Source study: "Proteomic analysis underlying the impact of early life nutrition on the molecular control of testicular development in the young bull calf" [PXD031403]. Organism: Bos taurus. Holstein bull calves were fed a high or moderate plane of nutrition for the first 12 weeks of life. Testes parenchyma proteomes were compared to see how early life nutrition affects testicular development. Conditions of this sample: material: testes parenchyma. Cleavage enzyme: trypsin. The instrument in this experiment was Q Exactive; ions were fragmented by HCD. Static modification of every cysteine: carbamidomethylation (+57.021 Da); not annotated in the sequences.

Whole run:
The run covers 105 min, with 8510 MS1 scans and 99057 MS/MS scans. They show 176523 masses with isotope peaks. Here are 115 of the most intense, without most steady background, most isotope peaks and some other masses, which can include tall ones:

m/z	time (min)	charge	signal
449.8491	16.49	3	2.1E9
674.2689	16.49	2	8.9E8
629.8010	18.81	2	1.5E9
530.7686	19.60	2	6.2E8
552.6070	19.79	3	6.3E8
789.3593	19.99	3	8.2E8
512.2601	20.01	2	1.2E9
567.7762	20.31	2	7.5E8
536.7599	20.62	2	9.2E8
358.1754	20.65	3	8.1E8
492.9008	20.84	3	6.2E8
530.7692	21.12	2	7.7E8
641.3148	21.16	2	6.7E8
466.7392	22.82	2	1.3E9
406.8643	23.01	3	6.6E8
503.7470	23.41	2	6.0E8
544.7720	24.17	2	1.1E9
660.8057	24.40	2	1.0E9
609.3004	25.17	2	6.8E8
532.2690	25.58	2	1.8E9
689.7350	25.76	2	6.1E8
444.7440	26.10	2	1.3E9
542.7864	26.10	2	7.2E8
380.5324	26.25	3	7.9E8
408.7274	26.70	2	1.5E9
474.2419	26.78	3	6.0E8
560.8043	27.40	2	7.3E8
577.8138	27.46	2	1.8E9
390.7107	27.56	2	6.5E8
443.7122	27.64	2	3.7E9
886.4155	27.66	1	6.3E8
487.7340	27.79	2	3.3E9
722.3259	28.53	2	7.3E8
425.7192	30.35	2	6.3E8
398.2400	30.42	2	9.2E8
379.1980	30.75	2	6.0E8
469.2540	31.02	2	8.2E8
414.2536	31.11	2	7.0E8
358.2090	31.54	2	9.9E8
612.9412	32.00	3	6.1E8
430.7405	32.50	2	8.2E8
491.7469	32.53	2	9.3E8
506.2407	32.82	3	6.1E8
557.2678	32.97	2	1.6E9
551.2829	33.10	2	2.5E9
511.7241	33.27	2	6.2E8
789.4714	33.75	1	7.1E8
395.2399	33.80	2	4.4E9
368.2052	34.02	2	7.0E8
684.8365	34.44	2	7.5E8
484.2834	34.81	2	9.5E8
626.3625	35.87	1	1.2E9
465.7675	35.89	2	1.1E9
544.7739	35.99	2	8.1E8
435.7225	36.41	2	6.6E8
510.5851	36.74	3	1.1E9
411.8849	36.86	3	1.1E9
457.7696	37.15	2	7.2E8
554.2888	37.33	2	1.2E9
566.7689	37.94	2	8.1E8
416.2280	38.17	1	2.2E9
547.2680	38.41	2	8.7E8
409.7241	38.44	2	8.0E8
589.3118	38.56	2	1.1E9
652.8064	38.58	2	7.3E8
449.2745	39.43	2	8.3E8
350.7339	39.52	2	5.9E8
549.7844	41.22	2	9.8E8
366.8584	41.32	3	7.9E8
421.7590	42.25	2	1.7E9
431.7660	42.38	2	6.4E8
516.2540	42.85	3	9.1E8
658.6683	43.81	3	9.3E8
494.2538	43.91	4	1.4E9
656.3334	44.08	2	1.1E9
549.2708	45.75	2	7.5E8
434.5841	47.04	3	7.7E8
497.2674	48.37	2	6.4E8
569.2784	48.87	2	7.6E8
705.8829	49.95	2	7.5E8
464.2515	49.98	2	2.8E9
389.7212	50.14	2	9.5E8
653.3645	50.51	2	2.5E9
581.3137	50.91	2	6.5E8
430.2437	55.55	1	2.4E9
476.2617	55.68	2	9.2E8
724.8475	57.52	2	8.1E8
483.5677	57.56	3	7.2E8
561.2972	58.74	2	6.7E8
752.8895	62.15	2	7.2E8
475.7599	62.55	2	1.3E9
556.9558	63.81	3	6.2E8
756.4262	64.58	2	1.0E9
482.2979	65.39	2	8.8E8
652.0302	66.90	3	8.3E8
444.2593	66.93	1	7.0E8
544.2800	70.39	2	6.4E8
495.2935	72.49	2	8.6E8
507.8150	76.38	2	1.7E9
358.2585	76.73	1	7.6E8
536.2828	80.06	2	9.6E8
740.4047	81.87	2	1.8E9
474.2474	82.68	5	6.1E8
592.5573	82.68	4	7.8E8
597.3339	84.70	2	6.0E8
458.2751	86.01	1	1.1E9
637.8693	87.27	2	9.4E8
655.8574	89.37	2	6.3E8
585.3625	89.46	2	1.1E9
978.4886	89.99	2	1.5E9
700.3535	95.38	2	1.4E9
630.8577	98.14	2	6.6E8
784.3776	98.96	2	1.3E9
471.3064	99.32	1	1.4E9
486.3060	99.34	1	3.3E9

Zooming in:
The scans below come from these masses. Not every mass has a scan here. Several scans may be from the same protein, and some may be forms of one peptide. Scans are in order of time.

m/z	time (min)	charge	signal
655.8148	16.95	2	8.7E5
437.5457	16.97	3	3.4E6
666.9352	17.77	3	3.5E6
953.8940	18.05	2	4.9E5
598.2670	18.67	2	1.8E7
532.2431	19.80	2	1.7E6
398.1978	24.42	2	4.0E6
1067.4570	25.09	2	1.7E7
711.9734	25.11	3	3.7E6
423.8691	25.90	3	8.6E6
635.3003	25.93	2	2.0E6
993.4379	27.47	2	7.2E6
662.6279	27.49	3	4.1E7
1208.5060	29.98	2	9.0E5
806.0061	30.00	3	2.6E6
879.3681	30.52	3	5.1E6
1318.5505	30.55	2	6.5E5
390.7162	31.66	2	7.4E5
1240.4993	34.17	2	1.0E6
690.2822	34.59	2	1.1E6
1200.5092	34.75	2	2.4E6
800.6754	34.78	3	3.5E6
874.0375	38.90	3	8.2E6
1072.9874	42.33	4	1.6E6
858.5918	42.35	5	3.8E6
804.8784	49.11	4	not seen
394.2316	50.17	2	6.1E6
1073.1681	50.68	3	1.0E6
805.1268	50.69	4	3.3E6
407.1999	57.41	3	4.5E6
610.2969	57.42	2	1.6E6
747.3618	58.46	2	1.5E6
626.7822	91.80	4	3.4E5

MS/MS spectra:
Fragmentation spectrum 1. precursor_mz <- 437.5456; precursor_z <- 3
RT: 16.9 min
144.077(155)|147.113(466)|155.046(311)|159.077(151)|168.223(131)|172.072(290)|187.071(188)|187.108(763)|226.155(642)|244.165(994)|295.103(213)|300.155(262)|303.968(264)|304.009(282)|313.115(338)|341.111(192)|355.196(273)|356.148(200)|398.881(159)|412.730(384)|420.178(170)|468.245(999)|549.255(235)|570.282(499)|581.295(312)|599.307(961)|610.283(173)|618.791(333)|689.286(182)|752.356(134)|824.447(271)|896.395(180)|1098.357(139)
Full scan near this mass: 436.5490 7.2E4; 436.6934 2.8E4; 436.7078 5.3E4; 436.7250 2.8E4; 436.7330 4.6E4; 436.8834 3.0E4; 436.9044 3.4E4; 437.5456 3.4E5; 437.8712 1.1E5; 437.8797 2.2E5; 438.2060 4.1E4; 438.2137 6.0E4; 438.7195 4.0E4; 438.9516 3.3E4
Fragment ions: 144.077 is a2+, 147.113 is y1+, 155.046 is b2-NH3+, 159.077 is internal-GE-CO, 172.072 is b2+, 187.071 is internal-GE, 187.108 is y3++, 226.155 is y2-H2O+, 244.165 is y2+, 300.155 is y5++, 341.111 is b4-NH3+, 355.196 is y3-H2O+, 356.148 is internal-EEP, 412.730 is y7++, 468.245 is y8-H2O++, 570.282 is y10++, 581.295 is y5-H2O+, 599.307 is y5+, 618.791 is y11-NH3++, 824.447 is y7+
ID: GNGEEPKPEEPK (near certain, 99%)

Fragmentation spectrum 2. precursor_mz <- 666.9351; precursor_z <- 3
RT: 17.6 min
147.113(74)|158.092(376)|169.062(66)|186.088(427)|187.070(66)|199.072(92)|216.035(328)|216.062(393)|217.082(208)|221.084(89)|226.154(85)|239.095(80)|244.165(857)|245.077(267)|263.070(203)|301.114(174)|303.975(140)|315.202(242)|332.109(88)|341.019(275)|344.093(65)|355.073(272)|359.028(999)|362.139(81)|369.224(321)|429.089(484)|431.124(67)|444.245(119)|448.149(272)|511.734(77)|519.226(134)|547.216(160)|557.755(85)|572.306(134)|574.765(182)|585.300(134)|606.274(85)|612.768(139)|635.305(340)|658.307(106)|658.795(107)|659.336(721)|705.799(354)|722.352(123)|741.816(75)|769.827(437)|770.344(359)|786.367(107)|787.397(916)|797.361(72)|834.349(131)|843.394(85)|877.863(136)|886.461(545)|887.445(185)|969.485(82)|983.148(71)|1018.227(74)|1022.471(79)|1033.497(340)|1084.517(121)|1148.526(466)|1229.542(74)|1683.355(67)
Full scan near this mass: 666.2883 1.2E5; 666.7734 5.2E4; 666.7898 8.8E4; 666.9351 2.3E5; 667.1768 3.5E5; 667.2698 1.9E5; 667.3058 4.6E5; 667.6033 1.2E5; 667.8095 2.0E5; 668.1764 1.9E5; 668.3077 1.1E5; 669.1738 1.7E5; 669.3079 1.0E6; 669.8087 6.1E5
Fragment ions: 158.092 is y1-NH3+, 217.082 is a2+, 245.077 is b2+, 332.109 is b3+, 511.734 is y10++, 585.300 is y5+, 612.768 is y12++, 705.799 is y14++, 722.352 is y6+, 769.827 is y16++, 834.349 is y17++, 877.863 is y18++, 1022.471 is y10+
ID: DESEGAGESDGAGDHPEPSR (very likely, 90%)
Another precursor seems to contribute: NADM[+15.9949]VQSQEAPK, charge 2, m/z 667.31; its peaks: 147.113 is y1+, 186.088 is b2+, 244.165 is y2+, 301.114 is b3+, 315.202 is y3+, 444.245 is y4+, 448.149 is b4+, 547.216 is b5+, 572.306 is y5+, 659.336 is y6+, 787.397 is y7+, 886.461 is y8+, 1033.497 is y9+, 1148.526 is y10+

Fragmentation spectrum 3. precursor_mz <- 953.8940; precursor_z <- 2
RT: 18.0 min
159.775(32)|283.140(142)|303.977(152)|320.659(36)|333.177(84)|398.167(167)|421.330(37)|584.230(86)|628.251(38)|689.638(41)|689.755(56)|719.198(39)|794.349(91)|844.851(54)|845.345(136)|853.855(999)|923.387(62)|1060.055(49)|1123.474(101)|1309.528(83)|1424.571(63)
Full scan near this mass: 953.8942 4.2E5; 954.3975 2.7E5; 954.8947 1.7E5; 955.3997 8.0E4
Fragment ions: 283.140 is internal-PGQ, 333.177 is y3+, 398.167 is internal-PGQD, 584.230 is internal-PGQDGE, 794.349 is y8+, 844.851 is y17-H2O++, 845.345 is y17-NH3++, 853.855 is y17++, 923.387 is y9+, 1123.474 is y11+, 1309.528 is y13+, 1424.571 is y14+
ID: EAPGQDGEAEEGTTSDGEK (very likely, 90%)

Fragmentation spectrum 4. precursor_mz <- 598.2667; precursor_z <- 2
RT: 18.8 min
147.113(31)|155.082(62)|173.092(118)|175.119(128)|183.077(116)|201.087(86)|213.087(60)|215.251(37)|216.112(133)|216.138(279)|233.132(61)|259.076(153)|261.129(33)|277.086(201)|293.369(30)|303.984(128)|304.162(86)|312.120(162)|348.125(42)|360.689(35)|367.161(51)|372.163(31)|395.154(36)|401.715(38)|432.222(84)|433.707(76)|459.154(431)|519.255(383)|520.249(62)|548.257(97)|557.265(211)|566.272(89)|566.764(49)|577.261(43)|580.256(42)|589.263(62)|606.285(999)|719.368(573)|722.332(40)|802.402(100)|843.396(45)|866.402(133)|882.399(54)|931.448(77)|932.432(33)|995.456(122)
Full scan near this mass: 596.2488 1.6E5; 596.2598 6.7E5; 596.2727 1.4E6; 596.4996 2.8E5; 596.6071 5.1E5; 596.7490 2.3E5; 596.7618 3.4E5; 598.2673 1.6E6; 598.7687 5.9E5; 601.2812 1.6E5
Fragment ions: 173.092 is a2+, 175.119 is y1+, 183.077 is b2-H2O+, 201.087 is b2+, 233.132 is internal-M[+15.9949]L-CO, 259.076 is internal-EM[+15.9949]-H2O, 261.129 is internal-M[+15.9949]L, 277.086 is internal-EM[+15.9949], 304.162 is y2+, 312.120 is b3-H2O+, 348.125 is internal-AEM[+15.9949], 432.222 is y3+, 433.707 is y7++, 459.154 is b4-H2O+, 519.255 is y4+, 566.272 is precursor-CH4SO++, 589.263 is precursor-H2O++, 606.285 is y5+, 719.368 is y6+, 802.402 is y7-CH4SO+, 866.402 is y7+, 931.448 is y8-CH4SO+, 995.456 is y8+
ID: EAEM[+15.9949]LSSQER (near certain, 99%)

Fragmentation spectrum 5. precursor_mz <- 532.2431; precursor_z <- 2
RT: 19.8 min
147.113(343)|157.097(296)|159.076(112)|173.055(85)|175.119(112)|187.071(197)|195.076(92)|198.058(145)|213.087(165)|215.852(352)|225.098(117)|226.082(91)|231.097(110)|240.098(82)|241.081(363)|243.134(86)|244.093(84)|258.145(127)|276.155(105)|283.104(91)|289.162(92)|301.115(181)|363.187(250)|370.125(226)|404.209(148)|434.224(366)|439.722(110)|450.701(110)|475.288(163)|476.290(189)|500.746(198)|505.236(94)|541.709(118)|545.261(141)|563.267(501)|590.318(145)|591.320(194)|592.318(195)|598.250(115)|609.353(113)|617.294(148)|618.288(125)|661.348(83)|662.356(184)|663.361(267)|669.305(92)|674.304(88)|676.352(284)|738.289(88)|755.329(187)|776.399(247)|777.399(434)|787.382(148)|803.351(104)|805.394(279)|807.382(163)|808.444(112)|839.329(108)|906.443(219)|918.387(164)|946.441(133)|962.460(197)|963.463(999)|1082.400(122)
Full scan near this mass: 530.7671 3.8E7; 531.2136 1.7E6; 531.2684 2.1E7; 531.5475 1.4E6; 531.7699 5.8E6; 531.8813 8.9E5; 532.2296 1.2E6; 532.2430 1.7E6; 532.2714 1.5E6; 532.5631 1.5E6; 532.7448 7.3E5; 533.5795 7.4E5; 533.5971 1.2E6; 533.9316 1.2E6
Fragment ions: 147.113 is y1+, 231.097 is a2+, 241.081 is b2-H2O+, 258.145 is y2-H2O+, 276.155 is y2+, 363.187 is y3+, 370.125 is b3-H2O+, 434.224 is y4+, 545.261 is y5-H2O+, 563.267 is y5+, 676.352 is y6+, 787.382 is y7-H2O+, 805.394 is y7+
ID: EEELEASEK (near certain, 99%)

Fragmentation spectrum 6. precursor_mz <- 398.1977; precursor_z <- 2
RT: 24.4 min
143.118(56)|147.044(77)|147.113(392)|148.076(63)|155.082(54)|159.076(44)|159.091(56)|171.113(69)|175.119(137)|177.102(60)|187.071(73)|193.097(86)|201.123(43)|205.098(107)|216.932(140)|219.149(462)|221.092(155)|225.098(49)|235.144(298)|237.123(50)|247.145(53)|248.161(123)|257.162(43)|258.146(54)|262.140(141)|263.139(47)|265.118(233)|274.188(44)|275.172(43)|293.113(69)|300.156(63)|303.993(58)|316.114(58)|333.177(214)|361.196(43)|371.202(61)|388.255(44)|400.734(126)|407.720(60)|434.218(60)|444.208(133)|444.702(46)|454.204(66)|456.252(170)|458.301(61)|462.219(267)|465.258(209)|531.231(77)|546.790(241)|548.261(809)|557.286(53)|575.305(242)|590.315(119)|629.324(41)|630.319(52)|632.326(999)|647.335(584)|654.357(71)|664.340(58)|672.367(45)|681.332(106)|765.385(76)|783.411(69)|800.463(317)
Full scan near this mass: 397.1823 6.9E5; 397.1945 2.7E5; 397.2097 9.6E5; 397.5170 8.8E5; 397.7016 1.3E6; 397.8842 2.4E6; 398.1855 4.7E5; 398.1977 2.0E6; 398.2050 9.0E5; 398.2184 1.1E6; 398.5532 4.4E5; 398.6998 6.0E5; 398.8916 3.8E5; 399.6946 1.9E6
Fragment ions: 147.113 is y1+, 193.097 is a2+, 221.092 is b2+, 262.140 is y2+, 300.156 is internal-GIE, 316.114 is internal-EAD, 333.177 is y3+, 444.208 is y4-H2O+, 462.219 is y4+, 575.305 is y5+, 632.326 is y6+
ID: YGIEADK (near certain, 99%)

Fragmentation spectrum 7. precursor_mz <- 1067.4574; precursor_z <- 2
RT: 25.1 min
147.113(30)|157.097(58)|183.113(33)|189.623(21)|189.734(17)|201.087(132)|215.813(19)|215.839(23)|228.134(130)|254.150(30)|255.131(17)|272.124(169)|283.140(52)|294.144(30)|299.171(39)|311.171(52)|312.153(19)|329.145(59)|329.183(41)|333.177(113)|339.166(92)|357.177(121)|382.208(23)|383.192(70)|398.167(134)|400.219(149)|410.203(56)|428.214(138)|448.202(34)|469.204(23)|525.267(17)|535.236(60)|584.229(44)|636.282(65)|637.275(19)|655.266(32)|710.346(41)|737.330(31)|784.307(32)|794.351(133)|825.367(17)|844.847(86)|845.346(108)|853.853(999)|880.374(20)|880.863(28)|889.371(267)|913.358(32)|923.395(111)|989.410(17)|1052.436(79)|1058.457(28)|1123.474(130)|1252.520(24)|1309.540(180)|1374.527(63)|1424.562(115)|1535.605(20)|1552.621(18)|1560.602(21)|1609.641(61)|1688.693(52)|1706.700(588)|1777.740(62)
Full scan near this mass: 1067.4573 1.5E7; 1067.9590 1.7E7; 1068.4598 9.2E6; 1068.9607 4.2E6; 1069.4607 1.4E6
Compared with scan 3, the neutral mass is about 227.13 Da heavier. The peaks in common include that scan's y3+, y8+, y9+, y11+, y13+, y14+ and y17++.
Fragment ions: 147.113 is y1+, 157.097 is b2+, 201.087 is internal-AE, 228.134 is b3+, 272.124 is internal-AEA, 283.140 is internal-PGQ, 329.183 is a4+, 333.177 is y3+, 339.166 is b4-H2O+, 357.177 is b4+, 398.167 is internal-PGQD, 400.219 is a5+, 410.203 is b5-H2O+, 428.214 is b5+, 448.202 is y4+, 525.267 is b6+, 535.236 is y5+, 584.229 is internal-PGQDGE, 636.282 is y6+, 710.346 is b8+, 737.330 is y7+, 794.351 is y8+, 825.367 is b9+, 844.847 is y17-H2O++, 845.346 is y17-NH3++, 853.853 is y17++, 880.374 is y18-H2O++, 880.863 is y18-NH3++, 889.371 is y18++, 923.395 is y9+, 989.410 is y20++, 1052.436 is y10+, 1058.457 is precursor-H2O++, 1123.474 is y11+, 1252.520 is y12+, 1309.540 is y13+, 1424.562 is y14+, 1535.605 is y15-NH3+, 1552.621 is y15+, 1609.641 is y16+, 1688.693 is y17-H2O+, 1706.700 is y17+, 1777.740 is y18+
ID: GVAEAPGQDGEAEEGTTSDGEK (near certain, 99%)

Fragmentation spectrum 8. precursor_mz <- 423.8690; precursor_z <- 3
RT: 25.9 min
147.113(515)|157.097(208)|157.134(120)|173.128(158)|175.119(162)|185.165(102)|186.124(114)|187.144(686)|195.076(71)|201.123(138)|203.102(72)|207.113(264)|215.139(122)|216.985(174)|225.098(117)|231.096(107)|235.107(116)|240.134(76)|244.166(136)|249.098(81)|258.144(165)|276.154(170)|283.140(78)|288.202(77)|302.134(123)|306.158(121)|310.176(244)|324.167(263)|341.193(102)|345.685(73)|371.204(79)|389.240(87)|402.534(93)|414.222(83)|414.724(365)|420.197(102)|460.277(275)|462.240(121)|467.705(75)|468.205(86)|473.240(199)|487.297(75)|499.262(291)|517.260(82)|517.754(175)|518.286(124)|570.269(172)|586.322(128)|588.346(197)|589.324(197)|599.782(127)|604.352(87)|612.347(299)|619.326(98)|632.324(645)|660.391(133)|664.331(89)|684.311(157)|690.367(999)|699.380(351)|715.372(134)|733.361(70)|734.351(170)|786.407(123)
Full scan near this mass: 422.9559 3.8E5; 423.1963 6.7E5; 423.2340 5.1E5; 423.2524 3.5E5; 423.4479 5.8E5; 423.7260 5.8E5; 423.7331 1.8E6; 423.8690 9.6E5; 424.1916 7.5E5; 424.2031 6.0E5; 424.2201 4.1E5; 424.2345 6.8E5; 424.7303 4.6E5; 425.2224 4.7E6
Fragment ions: 147.113 is y1+, 283.140 is b3-CH4SO+, 310.176 is y2+, 402.534 is precursor-CH4SO+++, 420.197 is b4-CH4SO+, 462.240 is y7++, 473.240 is y3+, 517.260 is y8-H2O++, 517.754 is y8-NH3++, 586.322 is y4+, 599.782 is y9++, 715.372 is y5+, 733.361 is b7-CH4SO+, 786.407 is y6+
ID: AM[+15.9949]QHAEIYYK (near certain, 99%)

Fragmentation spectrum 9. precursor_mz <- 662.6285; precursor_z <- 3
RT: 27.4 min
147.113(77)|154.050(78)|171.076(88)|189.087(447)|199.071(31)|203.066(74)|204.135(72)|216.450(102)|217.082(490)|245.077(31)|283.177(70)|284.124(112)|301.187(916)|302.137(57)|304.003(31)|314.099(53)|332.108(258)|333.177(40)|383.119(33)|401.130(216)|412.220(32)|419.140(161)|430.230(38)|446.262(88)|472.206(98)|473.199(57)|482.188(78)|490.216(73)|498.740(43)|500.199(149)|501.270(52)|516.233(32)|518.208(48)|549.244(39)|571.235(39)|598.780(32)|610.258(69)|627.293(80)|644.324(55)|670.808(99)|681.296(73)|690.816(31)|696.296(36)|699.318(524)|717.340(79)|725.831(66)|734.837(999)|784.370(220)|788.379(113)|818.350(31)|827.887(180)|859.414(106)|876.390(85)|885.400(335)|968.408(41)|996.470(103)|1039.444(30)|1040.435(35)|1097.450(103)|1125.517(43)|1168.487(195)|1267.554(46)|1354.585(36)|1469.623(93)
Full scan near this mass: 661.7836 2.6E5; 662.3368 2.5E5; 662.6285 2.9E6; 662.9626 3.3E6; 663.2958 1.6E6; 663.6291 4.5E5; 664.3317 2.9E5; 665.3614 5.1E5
Fragment ions: 147.113 is y1+, 189.087 is a2+, 199.071 is b2-H2O+, 203.066 is internal-DS, 204.135 is y2+, 217.082 is b2+, 245.077 is internal-ED, 283.177 is y3-H2O+, 284.124 is internal-EPG, 301.187 is y3+, 302.137 is internal-DSV, 314.099 is b3-H2O+, 332.108 is b3+, 401.130 is b4-H2O+, 412.220 is y4-H2O+, 419.140 is b4+, 430.230 is y4+, 490.216 is a5+, 498.740 is y10++, 500.199 is b5-H2O+, 501.270 is y5+, 518.208 is b5+, 571.235 is b6-H2O+, 598.780 is y12++, 627.293 is y13++, 670.808 is y14++, 699.318 is y15++, 717.340 is y7+, 725.831 is y16-H2O++, 734.837 is y16++, 784.370 is y17++, 788.379 is y8+, 827.887 is y18++, 859.414 is y9+, 876.390 is y19-H2O++, 885.400 is y19++, 996.470 is y10+, 1125.517 is y11+
ID: SEDSVAGSGAEHAASEAEPGK (near certain, 99%)

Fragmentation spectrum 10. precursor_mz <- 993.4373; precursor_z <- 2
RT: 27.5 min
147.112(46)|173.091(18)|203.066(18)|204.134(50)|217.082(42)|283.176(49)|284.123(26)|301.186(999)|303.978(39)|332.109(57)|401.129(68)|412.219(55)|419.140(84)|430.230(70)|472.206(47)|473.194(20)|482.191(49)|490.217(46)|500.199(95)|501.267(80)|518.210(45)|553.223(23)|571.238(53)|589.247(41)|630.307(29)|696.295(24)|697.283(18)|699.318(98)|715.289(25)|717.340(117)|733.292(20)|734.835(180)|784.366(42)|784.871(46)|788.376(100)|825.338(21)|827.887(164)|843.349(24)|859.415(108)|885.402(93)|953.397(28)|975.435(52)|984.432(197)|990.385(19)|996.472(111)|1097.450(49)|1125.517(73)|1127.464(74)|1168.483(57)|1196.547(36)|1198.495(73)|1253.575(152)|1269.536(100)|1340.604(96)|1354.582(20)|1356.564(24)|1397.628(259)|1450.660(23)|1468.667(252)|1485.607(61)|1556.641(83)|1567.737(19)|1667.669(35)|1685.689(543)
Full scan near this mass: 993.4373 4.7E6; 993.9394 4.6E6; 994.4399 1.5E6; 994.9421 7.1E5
The same neutral mass as scan 9, at another charge and at about the same time. The peaks in common include scan 9's y9+, y10+, y11+, y15++, y16++, y17++, y18++ and y19++.
Fragment ions: 147.112 is y1+, 203.066 is internal-DS, 204.134 is y2+, 217.082 is b2+, 283.176 is y3-H2O+, 284.123 is internal-EPG, 301.186 is y3+, 332.109 is b3+, 401.129 is b4-H2O+, 412.219 is y4-H2O+, 419.140 is b4+, 430.230 is y4+, 490.217 is a5+, 500.199 is b5-H2O+, 501.267 is y5+, 518.210 is b5+, 571.238 is b6-H2O+, 589.247 is b6+, 630.307 is y6+, 699.318 is y15++, 715.289 is b8-H2O+, 717.340 is y7+, 733.292 is b8+, 734.835 is y16++, 784.366 is y17++, 784.871 is y17++ isotope, 788.376 is y8+, 827.887 is y18++, 843.349 is b18++, 859.415 is y9+, 885.402 is y19++, 984.432 is precursor-H2O++, 996.472 is y10+, 1125.517 is y11+, 1127.464 is b12+, 1196.547 is y12+, 1198.495 is b13+, 1253.575 is y13+, 1269.536 is b14+, 1340.604 is y14+, 1356.564 is b15+, 1397.628 is y15+, 1450.660 is y16-H2O+, 1468.667 is y16+, 1485.607 is b16+, 1556.641 is b17+, 1567.737 is y17+, 1667.669 is b18-H2O+, 1685.689 is b18+
ID: SEDSVAGSGAEHAASEAEPGK (near certain, 99%)

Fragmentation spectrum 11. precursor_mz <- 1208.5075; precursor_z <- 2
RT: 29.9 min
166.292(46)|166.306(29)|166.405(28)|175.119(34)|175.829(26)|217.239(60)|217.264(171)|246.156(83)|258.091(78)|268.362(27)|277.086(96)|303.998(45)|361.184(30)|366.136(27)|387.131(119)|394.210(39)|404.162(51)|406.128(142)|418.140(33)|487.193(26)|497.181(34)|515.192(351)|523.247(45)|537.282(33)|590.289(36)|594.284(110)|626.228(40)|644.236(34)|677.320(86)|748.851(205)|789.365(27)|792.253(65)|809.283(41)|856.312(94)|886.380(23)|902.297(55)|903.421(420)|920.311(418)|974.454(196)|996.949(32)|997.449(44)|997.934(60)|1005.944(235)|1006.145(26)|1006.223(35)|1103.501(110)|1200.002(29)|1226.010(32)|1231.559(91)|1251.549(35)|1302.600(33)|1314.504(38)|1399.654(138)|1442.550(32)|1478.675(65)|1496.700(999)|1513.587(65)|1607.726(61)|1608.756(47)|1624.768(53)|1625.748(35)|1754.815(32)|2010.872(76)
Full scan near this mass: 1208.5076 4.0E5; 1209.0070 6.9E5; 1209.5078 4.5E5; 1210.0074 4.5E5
Fragment ions: 175.119 is y1+, 246.156 is y2+, 258.091 is internal-PC, 277.086 is b2+, 361.184 is y3+, 387.131 is internal-EPC, 394.210 is internal-QPPA, 406.128 is b3+, 418.140 is internal-CEQ, 515.192 is internal-PCEQ, 590.289 is y5+, 594.284 is internal-PPAQEA, 677.320 is y6+, 748.851 is y14++, 792.253 is b6+, 856.312 is b7-CH4SO+, 886.380 is y8-NH3+, 902.297 is b7-H2O+, 903.421 is y8+, 920.311 is b7+, 974.454 is y9+, 996.949 is y18-H2O++, 997.449 is y18-NH3++, 1005.944 is y18++, 1103.501 is y10+, 1200.002 is precursor-NH3++, 1231.559 is y11+, 1302.600 is y12+, 1399.654 is y13+, 1442.550 is b12+, 1478.675 is y14-H2O+, 1496.700 is y14+, 1513.587 is b13+, 1607.726 is y15-NH3+, 1624.768 is y15+, 2010.872 is y18+
ID: M[+15.9949]EEPCEQPPAQEAPESTQDAR (near certain, 99%)

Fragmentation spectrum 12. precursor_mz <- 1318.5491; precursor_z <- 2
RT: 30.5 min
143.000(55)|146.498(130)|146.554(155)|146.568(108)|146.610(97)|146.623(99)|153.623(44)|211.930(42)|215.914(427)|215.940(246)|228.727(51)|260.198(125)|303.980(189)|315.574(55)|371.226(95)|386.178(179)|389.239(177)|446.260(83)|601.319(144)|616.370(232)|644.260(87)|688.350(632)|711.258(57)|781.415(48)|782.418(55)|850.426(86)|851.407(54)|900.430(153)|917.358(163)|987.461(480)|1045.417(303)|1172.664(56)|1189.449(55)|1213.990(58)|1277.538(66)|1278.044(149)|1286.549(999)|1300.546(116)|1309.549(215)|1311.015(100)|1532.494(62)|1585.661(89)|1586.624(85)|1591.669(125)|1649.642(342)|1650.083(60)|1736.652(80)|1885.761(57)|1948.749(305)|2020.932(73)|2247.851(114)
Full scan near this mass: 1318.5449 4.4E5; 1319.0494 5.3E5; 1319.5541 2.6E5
Fragment ions: 260.198 is y2+, 371.226 is y3-H2O+, 386.178 is b4+, 389.239 is y3+, 601.319 is y5+, 644.260 is b6+, 688.350 is y6+, 900.430 is y8+, 917.358 is b9+, 987.461 is y9+, 1045.417 is b10+, 1286.549 is precursor-CH4SO++, 1300.546 is b13+, 1309.549 is precursor-H2O++, 1591.669 is y15+, 1649.642 is b16+, 1736.652 is b17+, 1948.749 is b19+, 2247.851 is b22+
ID: RGGDEESGEQPSASM[+15.9949]DSPDSPDELK (very likely, 90%)

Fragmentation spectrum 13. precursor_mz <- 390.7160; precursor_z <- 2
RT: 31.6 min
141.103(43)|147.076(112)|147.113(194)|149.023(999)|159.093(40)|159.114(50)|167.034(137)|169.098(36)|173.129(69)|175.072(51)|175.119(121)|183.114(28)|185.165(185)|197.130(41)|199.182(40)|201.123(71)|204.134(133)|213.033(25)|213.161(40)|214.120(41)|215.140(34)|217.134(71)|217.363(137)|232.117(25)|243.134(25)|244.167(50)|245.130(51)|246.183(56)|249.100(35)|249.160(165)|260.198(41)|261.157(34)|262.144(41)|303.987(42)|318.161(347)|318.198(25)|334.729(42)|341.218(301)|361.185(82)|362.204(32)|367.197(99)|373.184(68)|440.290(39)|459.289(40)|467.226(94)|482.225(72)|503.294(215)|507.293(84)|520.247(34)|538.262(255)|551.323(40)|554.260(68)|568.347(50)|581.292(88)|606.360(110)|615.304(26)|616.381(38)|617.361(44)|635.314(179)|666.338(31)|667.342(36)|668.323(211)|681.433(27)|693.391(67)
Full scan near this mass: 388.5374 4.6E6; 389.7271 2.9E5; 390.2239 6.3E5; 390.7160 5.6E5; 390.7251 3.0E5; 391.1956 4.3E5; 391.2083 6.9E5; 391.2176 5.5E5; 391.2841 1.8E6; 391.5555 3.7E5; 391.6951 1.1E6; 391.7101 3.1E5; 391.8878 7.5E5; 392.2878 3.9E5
Fragment ions: 147.076 is a2+, 147.113 is y1+, 175.072 is b2+, 246.183 is y2+, 507.293 is y4+, 606.360 is y5+, 693.391 is y6+
ID: SSVNFVK (very likely, 90%)
Another precursor seems to contribute: VIQVPPK, charge 2, m/z 390.75; its peaks: 213.161 is b2+, 244.167 is y2+, 341.218 is b3+, 440.290 is b4+, 568.347 is y5+, 681.433 is y6+

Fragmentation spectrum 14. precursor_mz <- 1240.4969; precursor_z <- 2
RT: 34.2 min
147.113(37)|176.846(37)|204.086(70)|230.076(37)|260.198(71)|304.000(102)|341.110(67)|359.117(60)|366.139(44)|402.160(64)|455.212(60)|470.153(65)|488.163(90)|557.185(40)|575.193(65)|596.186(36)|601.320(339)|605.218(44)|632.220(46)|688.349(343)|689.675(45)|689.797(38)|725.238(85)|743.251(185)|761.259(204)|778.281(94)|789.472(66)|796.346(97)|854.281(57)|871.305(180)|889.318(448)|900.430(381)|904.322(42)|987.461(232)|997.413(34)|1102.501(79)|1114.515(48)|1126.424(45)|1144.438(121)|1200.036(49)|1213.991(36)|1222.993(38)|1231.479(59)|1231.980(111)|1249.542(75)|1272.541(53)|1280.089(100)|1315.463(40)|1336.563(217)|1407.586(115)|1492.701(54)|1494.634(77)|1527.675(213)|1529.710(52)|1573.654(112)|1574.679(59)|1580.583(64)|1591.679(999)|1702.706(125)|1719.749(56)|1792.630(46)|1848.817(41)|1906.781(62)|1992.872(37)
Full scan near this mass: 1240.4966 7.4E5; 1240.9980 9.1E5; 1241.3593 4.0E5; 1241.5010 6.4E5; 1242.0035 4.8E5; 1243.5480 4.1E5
Relative to scan 12, this peptide measures about 156.10 Da lighter. The peaks in common include scan 12's y2+, y5+, y6+, y8+, y9+ and y15+. Moved by the same mass: scan 12's b4+ to 230.076 (b3+ here), b6+ to 488.163 (b5+ here), b9+ to 761.259 (b8+ here), b10+ to 889.318 (b9+ here), b13+ to 1144.438 (b12+ here).
Fragment ions: 147.113 is y1+, 230.076 is b3+, 260.198 is y2+, 341.110 is b4-H2O+, 359.117 is b4+, 402.160 is internal-SGEQ, 455.212 is internal-PDEL, 470.153 is b5-H2O+, 488.163 is b5+, 557.185 is b6-H2O+, 575.193 is b6+, 601.320 is y5+, 632.220 is b7+, 688.349 is y6+, 743.251 is b8-H2O+, 761.259 is b8+, 796.346 is y15++, 871.305 is b9-H2O+, 889.318 is b9+, 900.430 is y8+, 987.461 is y9+, 1102.501 is y10+, 1126.424 is b12-H2O+, 1144.438 is b12+, 1231.479 is b13+, 1231.980 is precursor-NH3++, 1249.542 is y11+, 1336.563 is y12+, 1407.586 is y13+, 1494.634 is y14+, 1527.675 is y15-CH4SO+, 1573.654 is y15-H2O+, 1574.679 is y15-NH3+, 1580.583 is b16+, 1591.679 is y15+, 1702.706 is y16-NH3+, 1719.749 is y16+, 1792.630 is b18+, 1848.817 is y17+, 1992.872 is y19+
ID: GGDEESGEQPSASM[+15.9949]DSPDSPDELK (near certain, 99%)

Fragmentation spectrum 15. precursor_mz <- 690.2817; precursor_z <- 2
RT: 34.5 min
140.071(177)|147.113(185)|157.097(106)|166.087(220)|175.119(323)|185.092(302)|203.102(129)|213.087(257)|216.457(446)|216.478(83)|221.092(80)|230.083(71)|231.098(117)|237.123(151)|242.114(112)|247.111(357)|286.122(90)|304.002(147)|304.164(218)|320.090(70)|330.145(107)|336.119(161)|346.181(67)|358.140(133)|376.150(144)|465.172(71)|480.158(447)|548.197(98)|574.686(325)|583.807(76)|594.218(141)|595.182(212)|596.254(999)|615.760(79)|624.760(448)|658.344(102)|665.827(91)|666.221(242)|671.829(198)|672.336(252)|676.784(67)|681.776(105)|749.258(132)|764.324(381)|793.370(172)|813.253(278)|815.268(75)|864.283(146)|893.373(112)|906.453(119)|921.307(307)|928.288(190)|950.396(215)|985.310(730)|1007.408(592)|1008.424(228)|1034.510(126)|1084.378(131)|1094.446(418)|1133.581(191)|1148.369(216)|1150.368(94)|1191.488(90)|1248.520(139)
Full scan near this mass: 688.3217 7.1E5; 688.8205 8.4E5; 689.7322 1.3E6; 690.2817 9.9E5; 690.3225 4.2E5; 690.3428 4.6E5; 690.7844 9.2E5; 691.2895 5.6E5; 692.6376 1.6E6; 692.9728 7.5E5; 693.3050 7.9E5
Fragment ions: no assignments
ID: unassigned

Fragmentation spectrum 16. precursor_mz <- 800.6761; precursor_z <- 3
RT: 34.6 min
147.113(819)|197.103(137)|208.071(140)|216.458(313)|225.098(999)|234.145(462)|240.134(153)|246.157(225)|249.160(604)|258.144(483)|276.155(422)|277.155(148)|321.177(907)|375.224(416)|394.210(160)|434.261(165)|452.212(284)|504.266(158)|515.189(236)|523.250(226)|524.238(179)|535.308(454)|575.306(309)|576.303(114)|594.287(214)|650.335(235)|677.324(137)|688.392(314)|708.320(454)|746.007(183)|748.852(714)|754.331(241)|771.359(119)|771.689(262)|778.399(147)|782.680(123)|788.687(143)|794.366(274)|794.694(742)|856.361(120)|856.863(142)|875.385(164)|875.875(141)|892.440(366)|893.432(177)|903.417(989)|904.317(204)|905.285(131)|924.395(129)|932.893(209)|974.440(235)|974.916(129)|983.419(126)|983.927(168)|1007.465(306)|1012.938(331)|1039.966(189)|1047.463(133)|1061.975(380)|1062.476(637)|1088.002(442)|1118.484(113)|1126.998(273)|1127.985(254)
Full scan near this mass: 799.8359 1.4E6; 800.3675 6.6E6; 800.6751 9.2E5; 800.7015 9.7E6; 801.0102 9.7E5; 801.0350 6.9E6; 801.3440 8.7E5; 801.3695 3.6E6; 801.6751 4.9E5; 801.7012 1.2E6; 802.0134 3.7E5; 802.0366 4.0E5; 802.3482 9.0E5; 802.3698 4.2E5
Relative to scan 11, the neutral mass is about 15.99 Da lighter. The peaks in common include scan 11's y2+, y6+, y8+ and y14++. Shifted by that mass: scan 11's b7+ to 904.317.
Fragment ions: 246.157 is y2+, 452.212 is y8++, 677.324 is y6+, 748.852 is y14++, 903.417 is y8+, 904.317 is b7+
ID: MEEPCEQPPAQEAPESTQDAR (very likely, 90%)

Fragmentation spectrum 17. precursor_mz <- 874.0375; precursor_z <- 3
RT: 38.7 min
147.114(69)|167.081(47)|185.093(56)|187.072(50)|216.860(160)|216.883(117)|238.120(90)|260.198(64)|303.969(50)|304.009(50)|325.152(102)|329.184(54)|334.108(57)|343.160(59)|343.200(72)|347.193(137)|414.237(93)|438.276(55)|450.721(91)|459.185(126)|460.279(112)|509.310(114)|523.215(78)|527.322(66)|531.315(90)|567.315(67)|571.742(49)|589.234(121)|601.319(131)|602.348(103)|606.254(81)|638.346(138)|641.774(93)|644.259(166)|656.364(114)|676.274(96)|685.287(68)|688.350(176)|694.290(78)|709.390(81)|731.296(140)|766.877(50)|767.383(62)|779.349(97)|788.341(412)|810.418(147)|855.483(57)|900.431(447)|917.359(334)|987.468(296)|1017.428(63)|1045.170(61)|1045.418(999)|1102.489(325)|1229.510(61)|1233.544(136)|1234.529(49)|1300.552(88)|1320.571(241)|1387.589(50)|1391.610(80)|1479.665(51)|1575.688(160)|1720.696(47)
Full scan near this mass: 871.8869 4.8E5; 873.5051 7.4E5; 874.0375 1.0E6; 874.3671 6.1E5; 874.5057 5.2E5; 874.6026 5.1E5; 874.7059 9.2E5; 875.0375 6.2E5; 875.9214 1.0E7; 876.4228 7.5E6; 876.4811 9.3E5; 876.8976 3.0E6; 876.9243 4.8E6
Against scan 12, this peptide measures about 15.99 Da lighter. Recurring here: that scan's b9+, b10+, b13+, y2+, y5+, y6+, y8+ and y9+. Shifted by that mass: scan 12's b17+ to 1720.696, y15+ to 1575.688.
Fragment ions: 147.114 is y1+, 167.081 is internal-PS-H2O, 185.093 is internal-PS, 187.072 is internal-GE, 260.198 is y2+, 334.108 is internal-SMD, 343.160 is internal-PSAS, 450.721 is y8++, 459.185 is b9++, 523.215 is b10++, 571.742 is b11++, 589.234 is internal-PSASMD, 601.319 is y5+, 606.254 is b12-H2O++, 641.774 is b13-H2O++, 644.259 is b6+, 685.287 is b14-H2O++, 688.350 is y6+, 694.290 is b14++, 731.296 is b7+, 779.349 is y15-H2O++, 788.341 is y15++, 900.431 is y8+, 917.359 is b9+, 987.468 is y9+, 1017.428 is a10+, 1045.418 is b10+, 1102.489 is y10+, 1229.510 is b12+, 1233.544 is y11+, 1300.552 is b13+, 1320.571 is y12+, 1387.589 is b14+, 1391.610 is y13+, 1575.688 is y15+, 1720.696 is b17+
ID: RGGDEESGEQPSASMDSPDSPDELK (near certain, 99%)

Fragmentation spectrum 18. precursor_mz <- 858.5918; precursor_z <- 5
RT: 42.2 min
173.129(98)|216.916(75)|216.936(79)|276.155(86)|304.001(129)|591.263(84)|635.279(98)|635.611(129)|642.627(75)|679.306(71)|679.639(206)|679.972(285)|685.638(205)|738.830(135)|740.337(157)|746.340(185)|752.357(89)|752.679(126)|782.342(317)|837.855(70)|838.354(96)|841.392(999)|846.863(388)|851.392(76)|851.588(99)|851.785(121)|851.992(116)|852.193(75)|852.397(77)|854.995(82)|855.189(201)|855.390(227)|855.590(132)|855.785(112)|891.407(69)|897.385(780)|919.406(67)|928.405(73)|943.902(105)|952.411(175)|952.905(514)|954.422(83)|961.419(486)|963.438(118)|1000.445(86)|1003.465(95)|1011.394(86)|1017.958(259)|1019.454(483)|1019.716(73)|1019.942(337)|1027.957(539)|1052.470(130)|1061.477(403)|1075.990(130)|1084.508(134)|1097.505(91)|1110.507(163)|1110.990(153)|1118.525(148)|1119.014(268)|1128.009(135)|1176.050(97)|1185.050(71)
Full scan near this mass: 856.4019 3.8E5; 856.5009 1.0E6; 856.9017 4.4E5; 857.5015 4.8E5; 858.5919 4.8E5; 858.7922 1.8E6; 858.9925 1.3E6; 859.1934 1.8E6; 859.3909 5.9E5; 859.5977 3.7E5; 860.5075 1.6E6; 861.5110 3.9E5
Fragment ions: 276.155 is y2+, 591.263 is y5+, 642.627 is b17+++, 685.638 is b18+++, 738.830 is y14++, 782.342 is y15++, 837.855 is y16-H2O++, 838.354 is y16-NH3++, 846.863 is y16++, 854.995 is precursor-H2O^5, 855.189 is precursor-NH3^5, 855.390 is precursor-NH3^5 isotope, 855.590 is precursor-NH3^5 2nd isotope, 855.785 is precursor-NH3^5 3rd isotope, 891.407 is y8+, 897.385 is y17++, 919.406 is b16-NH3++, 952.411 is y18-H2O++, 952.905 is y18-NH3++, 954.422 is b17-H2O++, 961.419 is y18++, 963.438 is b17++, 1017.958 is y19++, 1019.454 is b18-NH3++, 1027.957 is b18++, 1052.470 is y20-H2O++, 1061.477 is y20++, 1075.990 is b19-NH3++, 1084.508 is b19++, 1097.505 is b10+, 1119.014 is b20-H2O++, 1128.009 is b20++, 1176.050 is b21-NH3++
ID: QSTEKPEEAPQREPSCAEISLQTESGQAAEEGKDEGEEK (very likely, 90%)

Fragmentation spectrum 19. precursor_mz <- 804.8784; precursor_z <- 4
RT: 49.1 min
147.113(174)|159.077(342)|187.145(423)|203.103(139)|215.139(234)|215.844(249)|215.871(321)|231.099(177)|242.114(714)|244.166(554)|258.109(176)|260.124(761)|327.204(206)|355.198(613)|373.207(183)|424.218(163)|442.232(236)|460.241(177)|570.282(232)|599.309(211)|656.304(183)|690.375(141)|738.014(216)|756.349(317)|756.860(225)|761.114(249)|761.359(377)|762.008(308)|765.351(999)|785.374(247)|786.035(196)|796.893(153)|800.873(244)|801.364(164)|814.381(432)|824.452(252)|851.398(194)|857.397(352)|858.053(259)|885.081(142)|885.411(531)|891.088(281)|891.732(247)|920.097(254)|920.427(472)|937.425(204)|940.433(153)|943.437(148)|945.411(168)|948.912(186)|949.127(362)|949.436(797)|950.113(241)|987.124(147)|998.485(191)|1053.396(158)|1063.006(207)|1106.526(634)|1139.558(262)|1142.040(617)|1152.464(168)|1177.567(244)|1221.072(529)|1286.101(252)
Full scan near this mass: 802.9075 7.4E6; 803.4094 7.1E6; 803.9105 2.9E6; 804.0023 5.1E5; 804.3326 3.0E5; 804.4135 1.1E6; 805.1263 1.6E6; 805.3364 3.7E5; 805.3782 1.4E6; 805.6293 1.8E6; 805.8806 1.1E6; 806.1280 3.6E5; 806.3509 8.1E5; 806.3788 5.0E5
Compared with scan 1, this peptide measures about 1905.87 Da heavier. Shared peaks include scan 1's y1+, y2+, y5+, y7+ and y10++.
Fragment ions: 147.113 is y1+, 159.077 is b2+, 242.114 is b3-H2O+, 244.166 is y2+, 260.124 is b3+, 355.198 is b4-H2O+, 373.207 is b4+, 442.232 is b5-H2O+, 460.241 is b5+, 570.282 is y10++, 599.309 is y5+, 761.359 is y21+++, 824.452 is y7+, 1139.558 is y10+
ID: SATLSSTESAASEVQEEAKGNGEEPKPEEPK (very likely, 90%)

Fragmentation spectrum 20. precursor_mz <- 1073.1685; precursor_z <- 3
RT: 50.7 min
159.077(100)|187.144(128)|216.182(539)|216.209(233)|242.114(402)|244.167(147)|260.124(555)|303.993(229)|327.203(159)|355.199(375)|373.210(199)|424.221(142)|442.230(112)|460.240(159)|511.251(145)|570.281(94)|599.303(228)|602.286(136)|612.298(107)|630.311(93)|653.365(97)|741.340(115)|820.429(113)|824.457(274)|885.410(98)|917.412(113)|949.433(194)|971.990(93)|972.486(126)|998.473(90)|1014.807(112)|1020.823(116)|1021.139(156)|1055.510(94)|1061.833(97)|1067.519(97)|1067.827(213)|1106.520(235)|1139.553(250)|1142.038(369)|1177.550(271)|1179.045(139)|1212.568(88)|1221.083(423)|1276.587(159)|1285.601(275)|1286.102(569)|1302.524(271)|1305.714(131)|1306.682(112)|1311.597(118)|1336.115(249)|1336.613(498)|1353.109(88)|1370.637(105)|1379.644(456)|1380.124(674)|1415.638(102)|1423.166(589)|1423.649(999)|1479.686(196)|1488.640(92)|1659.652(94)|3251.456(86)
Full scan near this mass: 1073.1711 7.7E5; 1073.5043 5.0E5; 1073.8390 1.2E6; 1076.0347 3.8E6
Compared with scan 19, this peptide measures about 1.00 Da heavier. Shared peaks include that scan's b3+, b4+, b5+, y2+, y5+, y7+, y10+ and y10++.
Fragment ions: 159.077 is b2+, 242.114 is b3-H2O+, 244.167 is y2+, 260.124 is b3+, 355.199 is b4-H2O+, 373.210 is b4+, 442.230 is b5-H2O+, 460.240 is b5+, 570.281 is y10++, 599.303 is y5+, 630.311 is b7-H2O+, 824.457 is y7+, 917.412 is b10-H2O+, 998.473 is y18++, 1106.520 is y20++, 1139.553 is y10+, 1142.038 is y21++, 1177.550 is y22++, 1212.568 is y23-NH3++, 1221.083 is y23++, 1276.587 is y24-H2O++, 1285.601 is y24++, 1286.102 is y24++ isotope, 1311.597 is y12+, 1336.115 is y25++, 1336.613 is y25++ isotope, 1370.637 is y26-H2O++, 1379.644 is y26++, 1423.166 is b28++, 1479.686 is y28++
ID: SATLSSTESAASEVQEEAKGN[+0.9840]GEEPKPEEPK (very likely, 95%)

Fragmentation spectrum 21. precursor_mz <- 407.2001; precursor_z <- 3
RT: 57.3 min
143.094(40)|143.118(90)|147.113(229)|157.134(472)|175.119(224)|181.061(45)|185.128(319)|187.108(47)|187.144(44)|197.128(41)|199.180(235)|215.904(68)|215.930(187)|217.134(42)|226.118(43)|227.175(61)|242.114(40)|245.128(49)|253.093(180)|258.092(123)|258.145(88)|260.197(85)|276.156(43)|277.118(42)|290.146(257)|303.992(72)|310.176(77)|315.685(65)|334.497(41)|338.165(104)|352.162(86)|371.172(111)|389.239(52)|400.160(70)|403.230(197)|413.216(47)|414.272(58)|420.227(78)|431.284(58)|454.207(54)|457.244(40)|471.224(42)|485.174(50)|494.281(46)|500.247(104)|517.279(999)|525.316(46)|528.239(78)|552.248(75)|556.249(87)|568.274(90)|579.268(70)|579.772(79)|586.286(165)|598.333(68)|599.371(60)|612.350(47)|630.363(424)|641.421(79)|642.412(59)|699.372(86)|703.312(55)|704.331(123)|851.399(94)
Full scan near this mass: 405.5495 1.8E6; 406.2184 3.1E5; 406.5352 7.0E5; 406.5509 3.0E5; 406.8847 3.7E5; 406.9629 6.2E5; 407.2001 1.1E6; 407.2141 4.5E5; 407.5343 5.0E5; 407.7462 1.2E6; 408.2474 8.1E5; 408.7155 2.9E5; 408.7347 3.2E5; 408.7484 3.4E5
Fragment ions: 175.119 is y1+, 187.108 is a2+, 290.146 is y2+, 352.162 is b3+, 400.160 is internal-DHF, 403.230 is y3+, 500.247 is y4-NH3+, 552.248 is y9-NH3++, 556.249 is b5+, 703.312 is b6+, 704.331 is y6-NH3+, 851.399 is y7-NH3+
ID: VDHFGFNIDR (near certain, 99%)

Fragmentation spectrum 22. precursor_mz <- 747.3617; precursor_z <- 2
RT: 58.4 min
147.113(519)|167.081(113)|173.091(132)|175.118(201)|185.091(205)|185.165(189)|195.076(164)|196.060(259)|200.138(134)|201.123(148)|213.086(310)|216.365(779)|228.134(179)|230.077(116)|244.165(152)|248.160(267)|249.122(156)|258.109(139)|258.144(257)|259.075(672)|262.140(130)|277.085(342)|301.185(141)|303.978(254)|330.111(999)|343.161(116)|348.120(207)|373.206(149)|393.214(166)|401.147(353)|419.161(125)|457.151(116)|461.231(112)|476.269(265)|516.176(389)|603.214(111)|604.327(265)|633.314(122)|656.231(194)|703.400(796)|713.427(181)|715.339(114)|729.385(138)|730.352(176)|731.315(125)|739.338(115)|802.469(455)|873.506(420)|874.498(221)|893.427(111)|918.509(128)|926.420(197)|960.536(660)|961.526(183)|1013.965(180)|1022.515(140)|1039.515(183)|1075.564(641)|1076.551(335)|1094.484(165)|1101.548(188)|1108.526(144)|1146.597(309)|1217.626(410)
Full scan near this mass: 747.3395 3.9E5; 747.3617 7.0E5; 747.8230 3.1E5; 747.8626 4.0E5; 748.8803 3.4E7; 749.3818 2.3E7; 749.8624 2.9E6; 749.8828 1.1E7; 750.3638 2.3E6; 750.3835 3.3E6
Fragment ions: 147.113 is y1+, 200.138 is internal-VQ-CO, 213.086 is b2-CH4SO+, 228.134 is internal-VQ, 248.160 is y2+, 258.109 is internal-AAN[+0.9840], 258.144 is internal-SAV, 259.075 is b2-H2O+, 277.085 is b2+, 330.111 is b3-H2O+, 343.161 is internal-VQD, 348.120 is b3+, 401.147 is b4-H2O+, 419.161 is b4+, 476.269 is y4+, 516.176 is b5-H2O+, 603.214 is b6-H2O+, 604.327 is y5+, 703.400 is y6+, 802.469 is y7+, 873.506 is y8+, 960.536 is y9+, 1075.564 is y10+, 1146.597 is y11+, 1217.626 is y12+
ID: EM[+15.9949]AAN[+0.9840]SAVVQDITK (near certain, 99%)

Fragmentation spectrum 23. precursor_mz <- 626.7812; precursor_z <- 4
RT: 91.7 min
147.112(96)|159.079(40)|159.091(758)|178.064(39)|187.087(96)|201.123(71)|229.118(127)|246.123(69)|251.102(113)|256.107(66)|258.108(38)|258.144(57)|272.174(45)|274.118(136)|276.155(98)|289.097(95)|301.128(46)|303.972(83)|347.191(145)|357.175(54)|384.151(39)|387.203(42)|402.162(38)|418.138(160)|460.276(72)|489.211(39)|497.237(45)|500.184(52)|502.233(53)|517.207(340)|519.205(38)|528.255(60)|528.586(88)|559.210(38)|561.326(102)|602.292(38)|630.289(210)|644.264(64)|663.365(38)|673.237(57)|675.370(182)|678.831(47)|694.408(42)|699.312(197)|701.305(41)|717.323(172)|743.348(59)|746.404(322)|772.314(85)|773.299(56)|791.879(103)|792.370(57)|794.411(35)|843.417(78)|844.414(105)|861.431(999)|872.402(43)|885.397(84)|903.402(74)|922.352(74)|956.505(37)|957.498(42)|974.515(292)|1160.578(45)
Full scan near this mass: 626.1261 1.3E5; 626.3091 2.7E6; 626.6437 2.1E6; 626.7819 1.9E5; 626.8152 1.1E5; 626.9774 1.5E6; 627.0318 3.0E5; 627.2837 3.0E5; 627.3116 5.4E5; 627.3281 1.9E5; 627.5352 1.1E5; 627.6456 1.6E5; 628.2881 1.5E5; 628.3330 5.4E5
Fragment ions: 147.112 is y1+, 159.091 is immonium W, 251.102 is a2+, 258.144 is y2-H2O+, 276.155 is y2+, 528.255 is y12+++, 528.586 is y12+++ isotope, 678.831 is y10++, 743.348 is y11++, 791.879 is y12++, 922.352 is b7+
ID: DYYHDLDPEEARDWLYFEK (very likely, 90%)

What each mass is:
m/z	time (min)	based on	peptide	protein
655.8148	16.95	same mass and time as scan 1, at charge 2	GNGEEPKPEEPK	AKAP12
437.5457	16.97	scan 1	GNGEEPKPEEPK	AKAP12
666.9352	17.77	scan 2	DESEGAGESDGAGDHPEPSR	AKAP12
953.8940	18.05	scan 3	EAPGQDGEAEEGTTSDGEK	AKAP12
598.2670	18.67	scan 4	EAEM[+15.9949]LSSQER	AKAP12
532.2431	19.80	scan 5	EEELEASEK	AKAP12
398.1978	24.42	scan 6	YGIEADK	HCLS1
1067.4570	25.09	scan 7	GVAEAPGQDGEAEEGTTSDGEK	AKAP12
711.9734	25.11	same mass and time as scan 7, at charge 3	GVAEAPGQDGEAEEGTTSDGEK	AKAP12
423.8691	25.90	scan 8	AM[+15.9949]QHAEIYYK	PBDC1
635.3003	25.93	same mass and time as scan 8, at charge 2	AM[+15.9949]QHAEIYYK	PBDC1
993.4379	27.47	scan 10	SEDSVAGSGAEHAASEAEPGK	AKAP12
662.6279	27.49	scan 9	SEDSVAGSGAEHAASEAEPGK	AKAP12
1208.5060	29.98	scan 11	M[+15.9949]EEPCEQPPAQEAPESTQDAR	AKAP12
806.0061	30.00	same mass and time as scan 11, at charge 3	M[+15.9949]EEPCEQPPAQEAPESTQDAR	AKAP12
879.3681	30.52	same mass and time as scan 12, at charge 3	RGGDEESGEQPSASM[+15.9949]DSPDSPDELK	AKAP12
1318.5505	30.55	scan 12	RGGDEESGEQPSASM[+15.9949]DSPDSPDELK	AKAP12
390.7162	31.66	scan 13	SSVNFVK	HSPA12B
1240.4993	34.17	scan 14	GGDEESGEQPSASM[+15.9949]DSPDSPDELK	AKAP12
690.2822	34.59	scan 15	no label	-
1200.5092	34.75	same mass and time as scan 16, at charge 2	MEEPCEQPPAQEAPESTQDAR	AKAP12
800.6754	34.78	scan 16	MEEPCEQPPAQEAPESTQDAR	AKAP12
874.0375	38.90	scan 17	RGGDEESGEQPSASMDSPDSPDELK	AKAP12
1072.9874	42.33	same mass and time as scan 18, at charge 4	QSTEKPEEAPQREPSCAEISLQTESGQAAEEGKDEGEEK	AKAP12
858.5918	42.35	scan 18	QSTEKPEEAPQREPSCAEISLQTESGQAAEEGKDEGEEK	AKAP12
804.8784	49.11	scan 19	SATLSSTESAASEVQEEAKGNGEEPKPEEPK	AKAP12
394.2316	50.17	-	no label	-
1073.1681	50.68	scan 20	SATLSSTESAASEVQEEAKGN[+0.9840]GEEPKPEEPK	AKAP12
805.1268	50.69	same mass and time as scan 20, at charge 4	SATLSSTESAASEVQEEAKGN[+0.9840]GEEPKPEEPK	AKAP12
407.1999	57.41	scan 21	VDHFGFNIDR	PRCP
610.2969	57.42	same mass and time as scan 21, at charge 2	VDHFGFNIDR	PRCP
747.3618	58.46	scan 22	EM[+15.9949]AAN[+0.9840]SAVVQDITK	AKAP12
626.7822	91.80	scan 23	DYYHDLDPEEARDWLYFEK	HSPA12B

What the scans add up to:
- Scans 1, 2, 3, 4, 5, 7, 9, 10, 11, 12, 14, 16, 17, 18, 19, 20 and 22: 13 peptides of A-kinase anchoring protein 12 (AKAP12, A0A3Q1MSB2). These scans cover residues 109-122, 190-209, 223-261, 307-315, 330-350, 472-481, 510-534, 555-576, 615-645 and 755-775 of its 1740 residues.
- Scans 13 and 23: 2 peptides of Heat shock protein family A (Hsp70) member 12B (HSPA12B, A0A3Q1MFK9). These scans cover residues 124-142 and 433-439 of its 685 residues.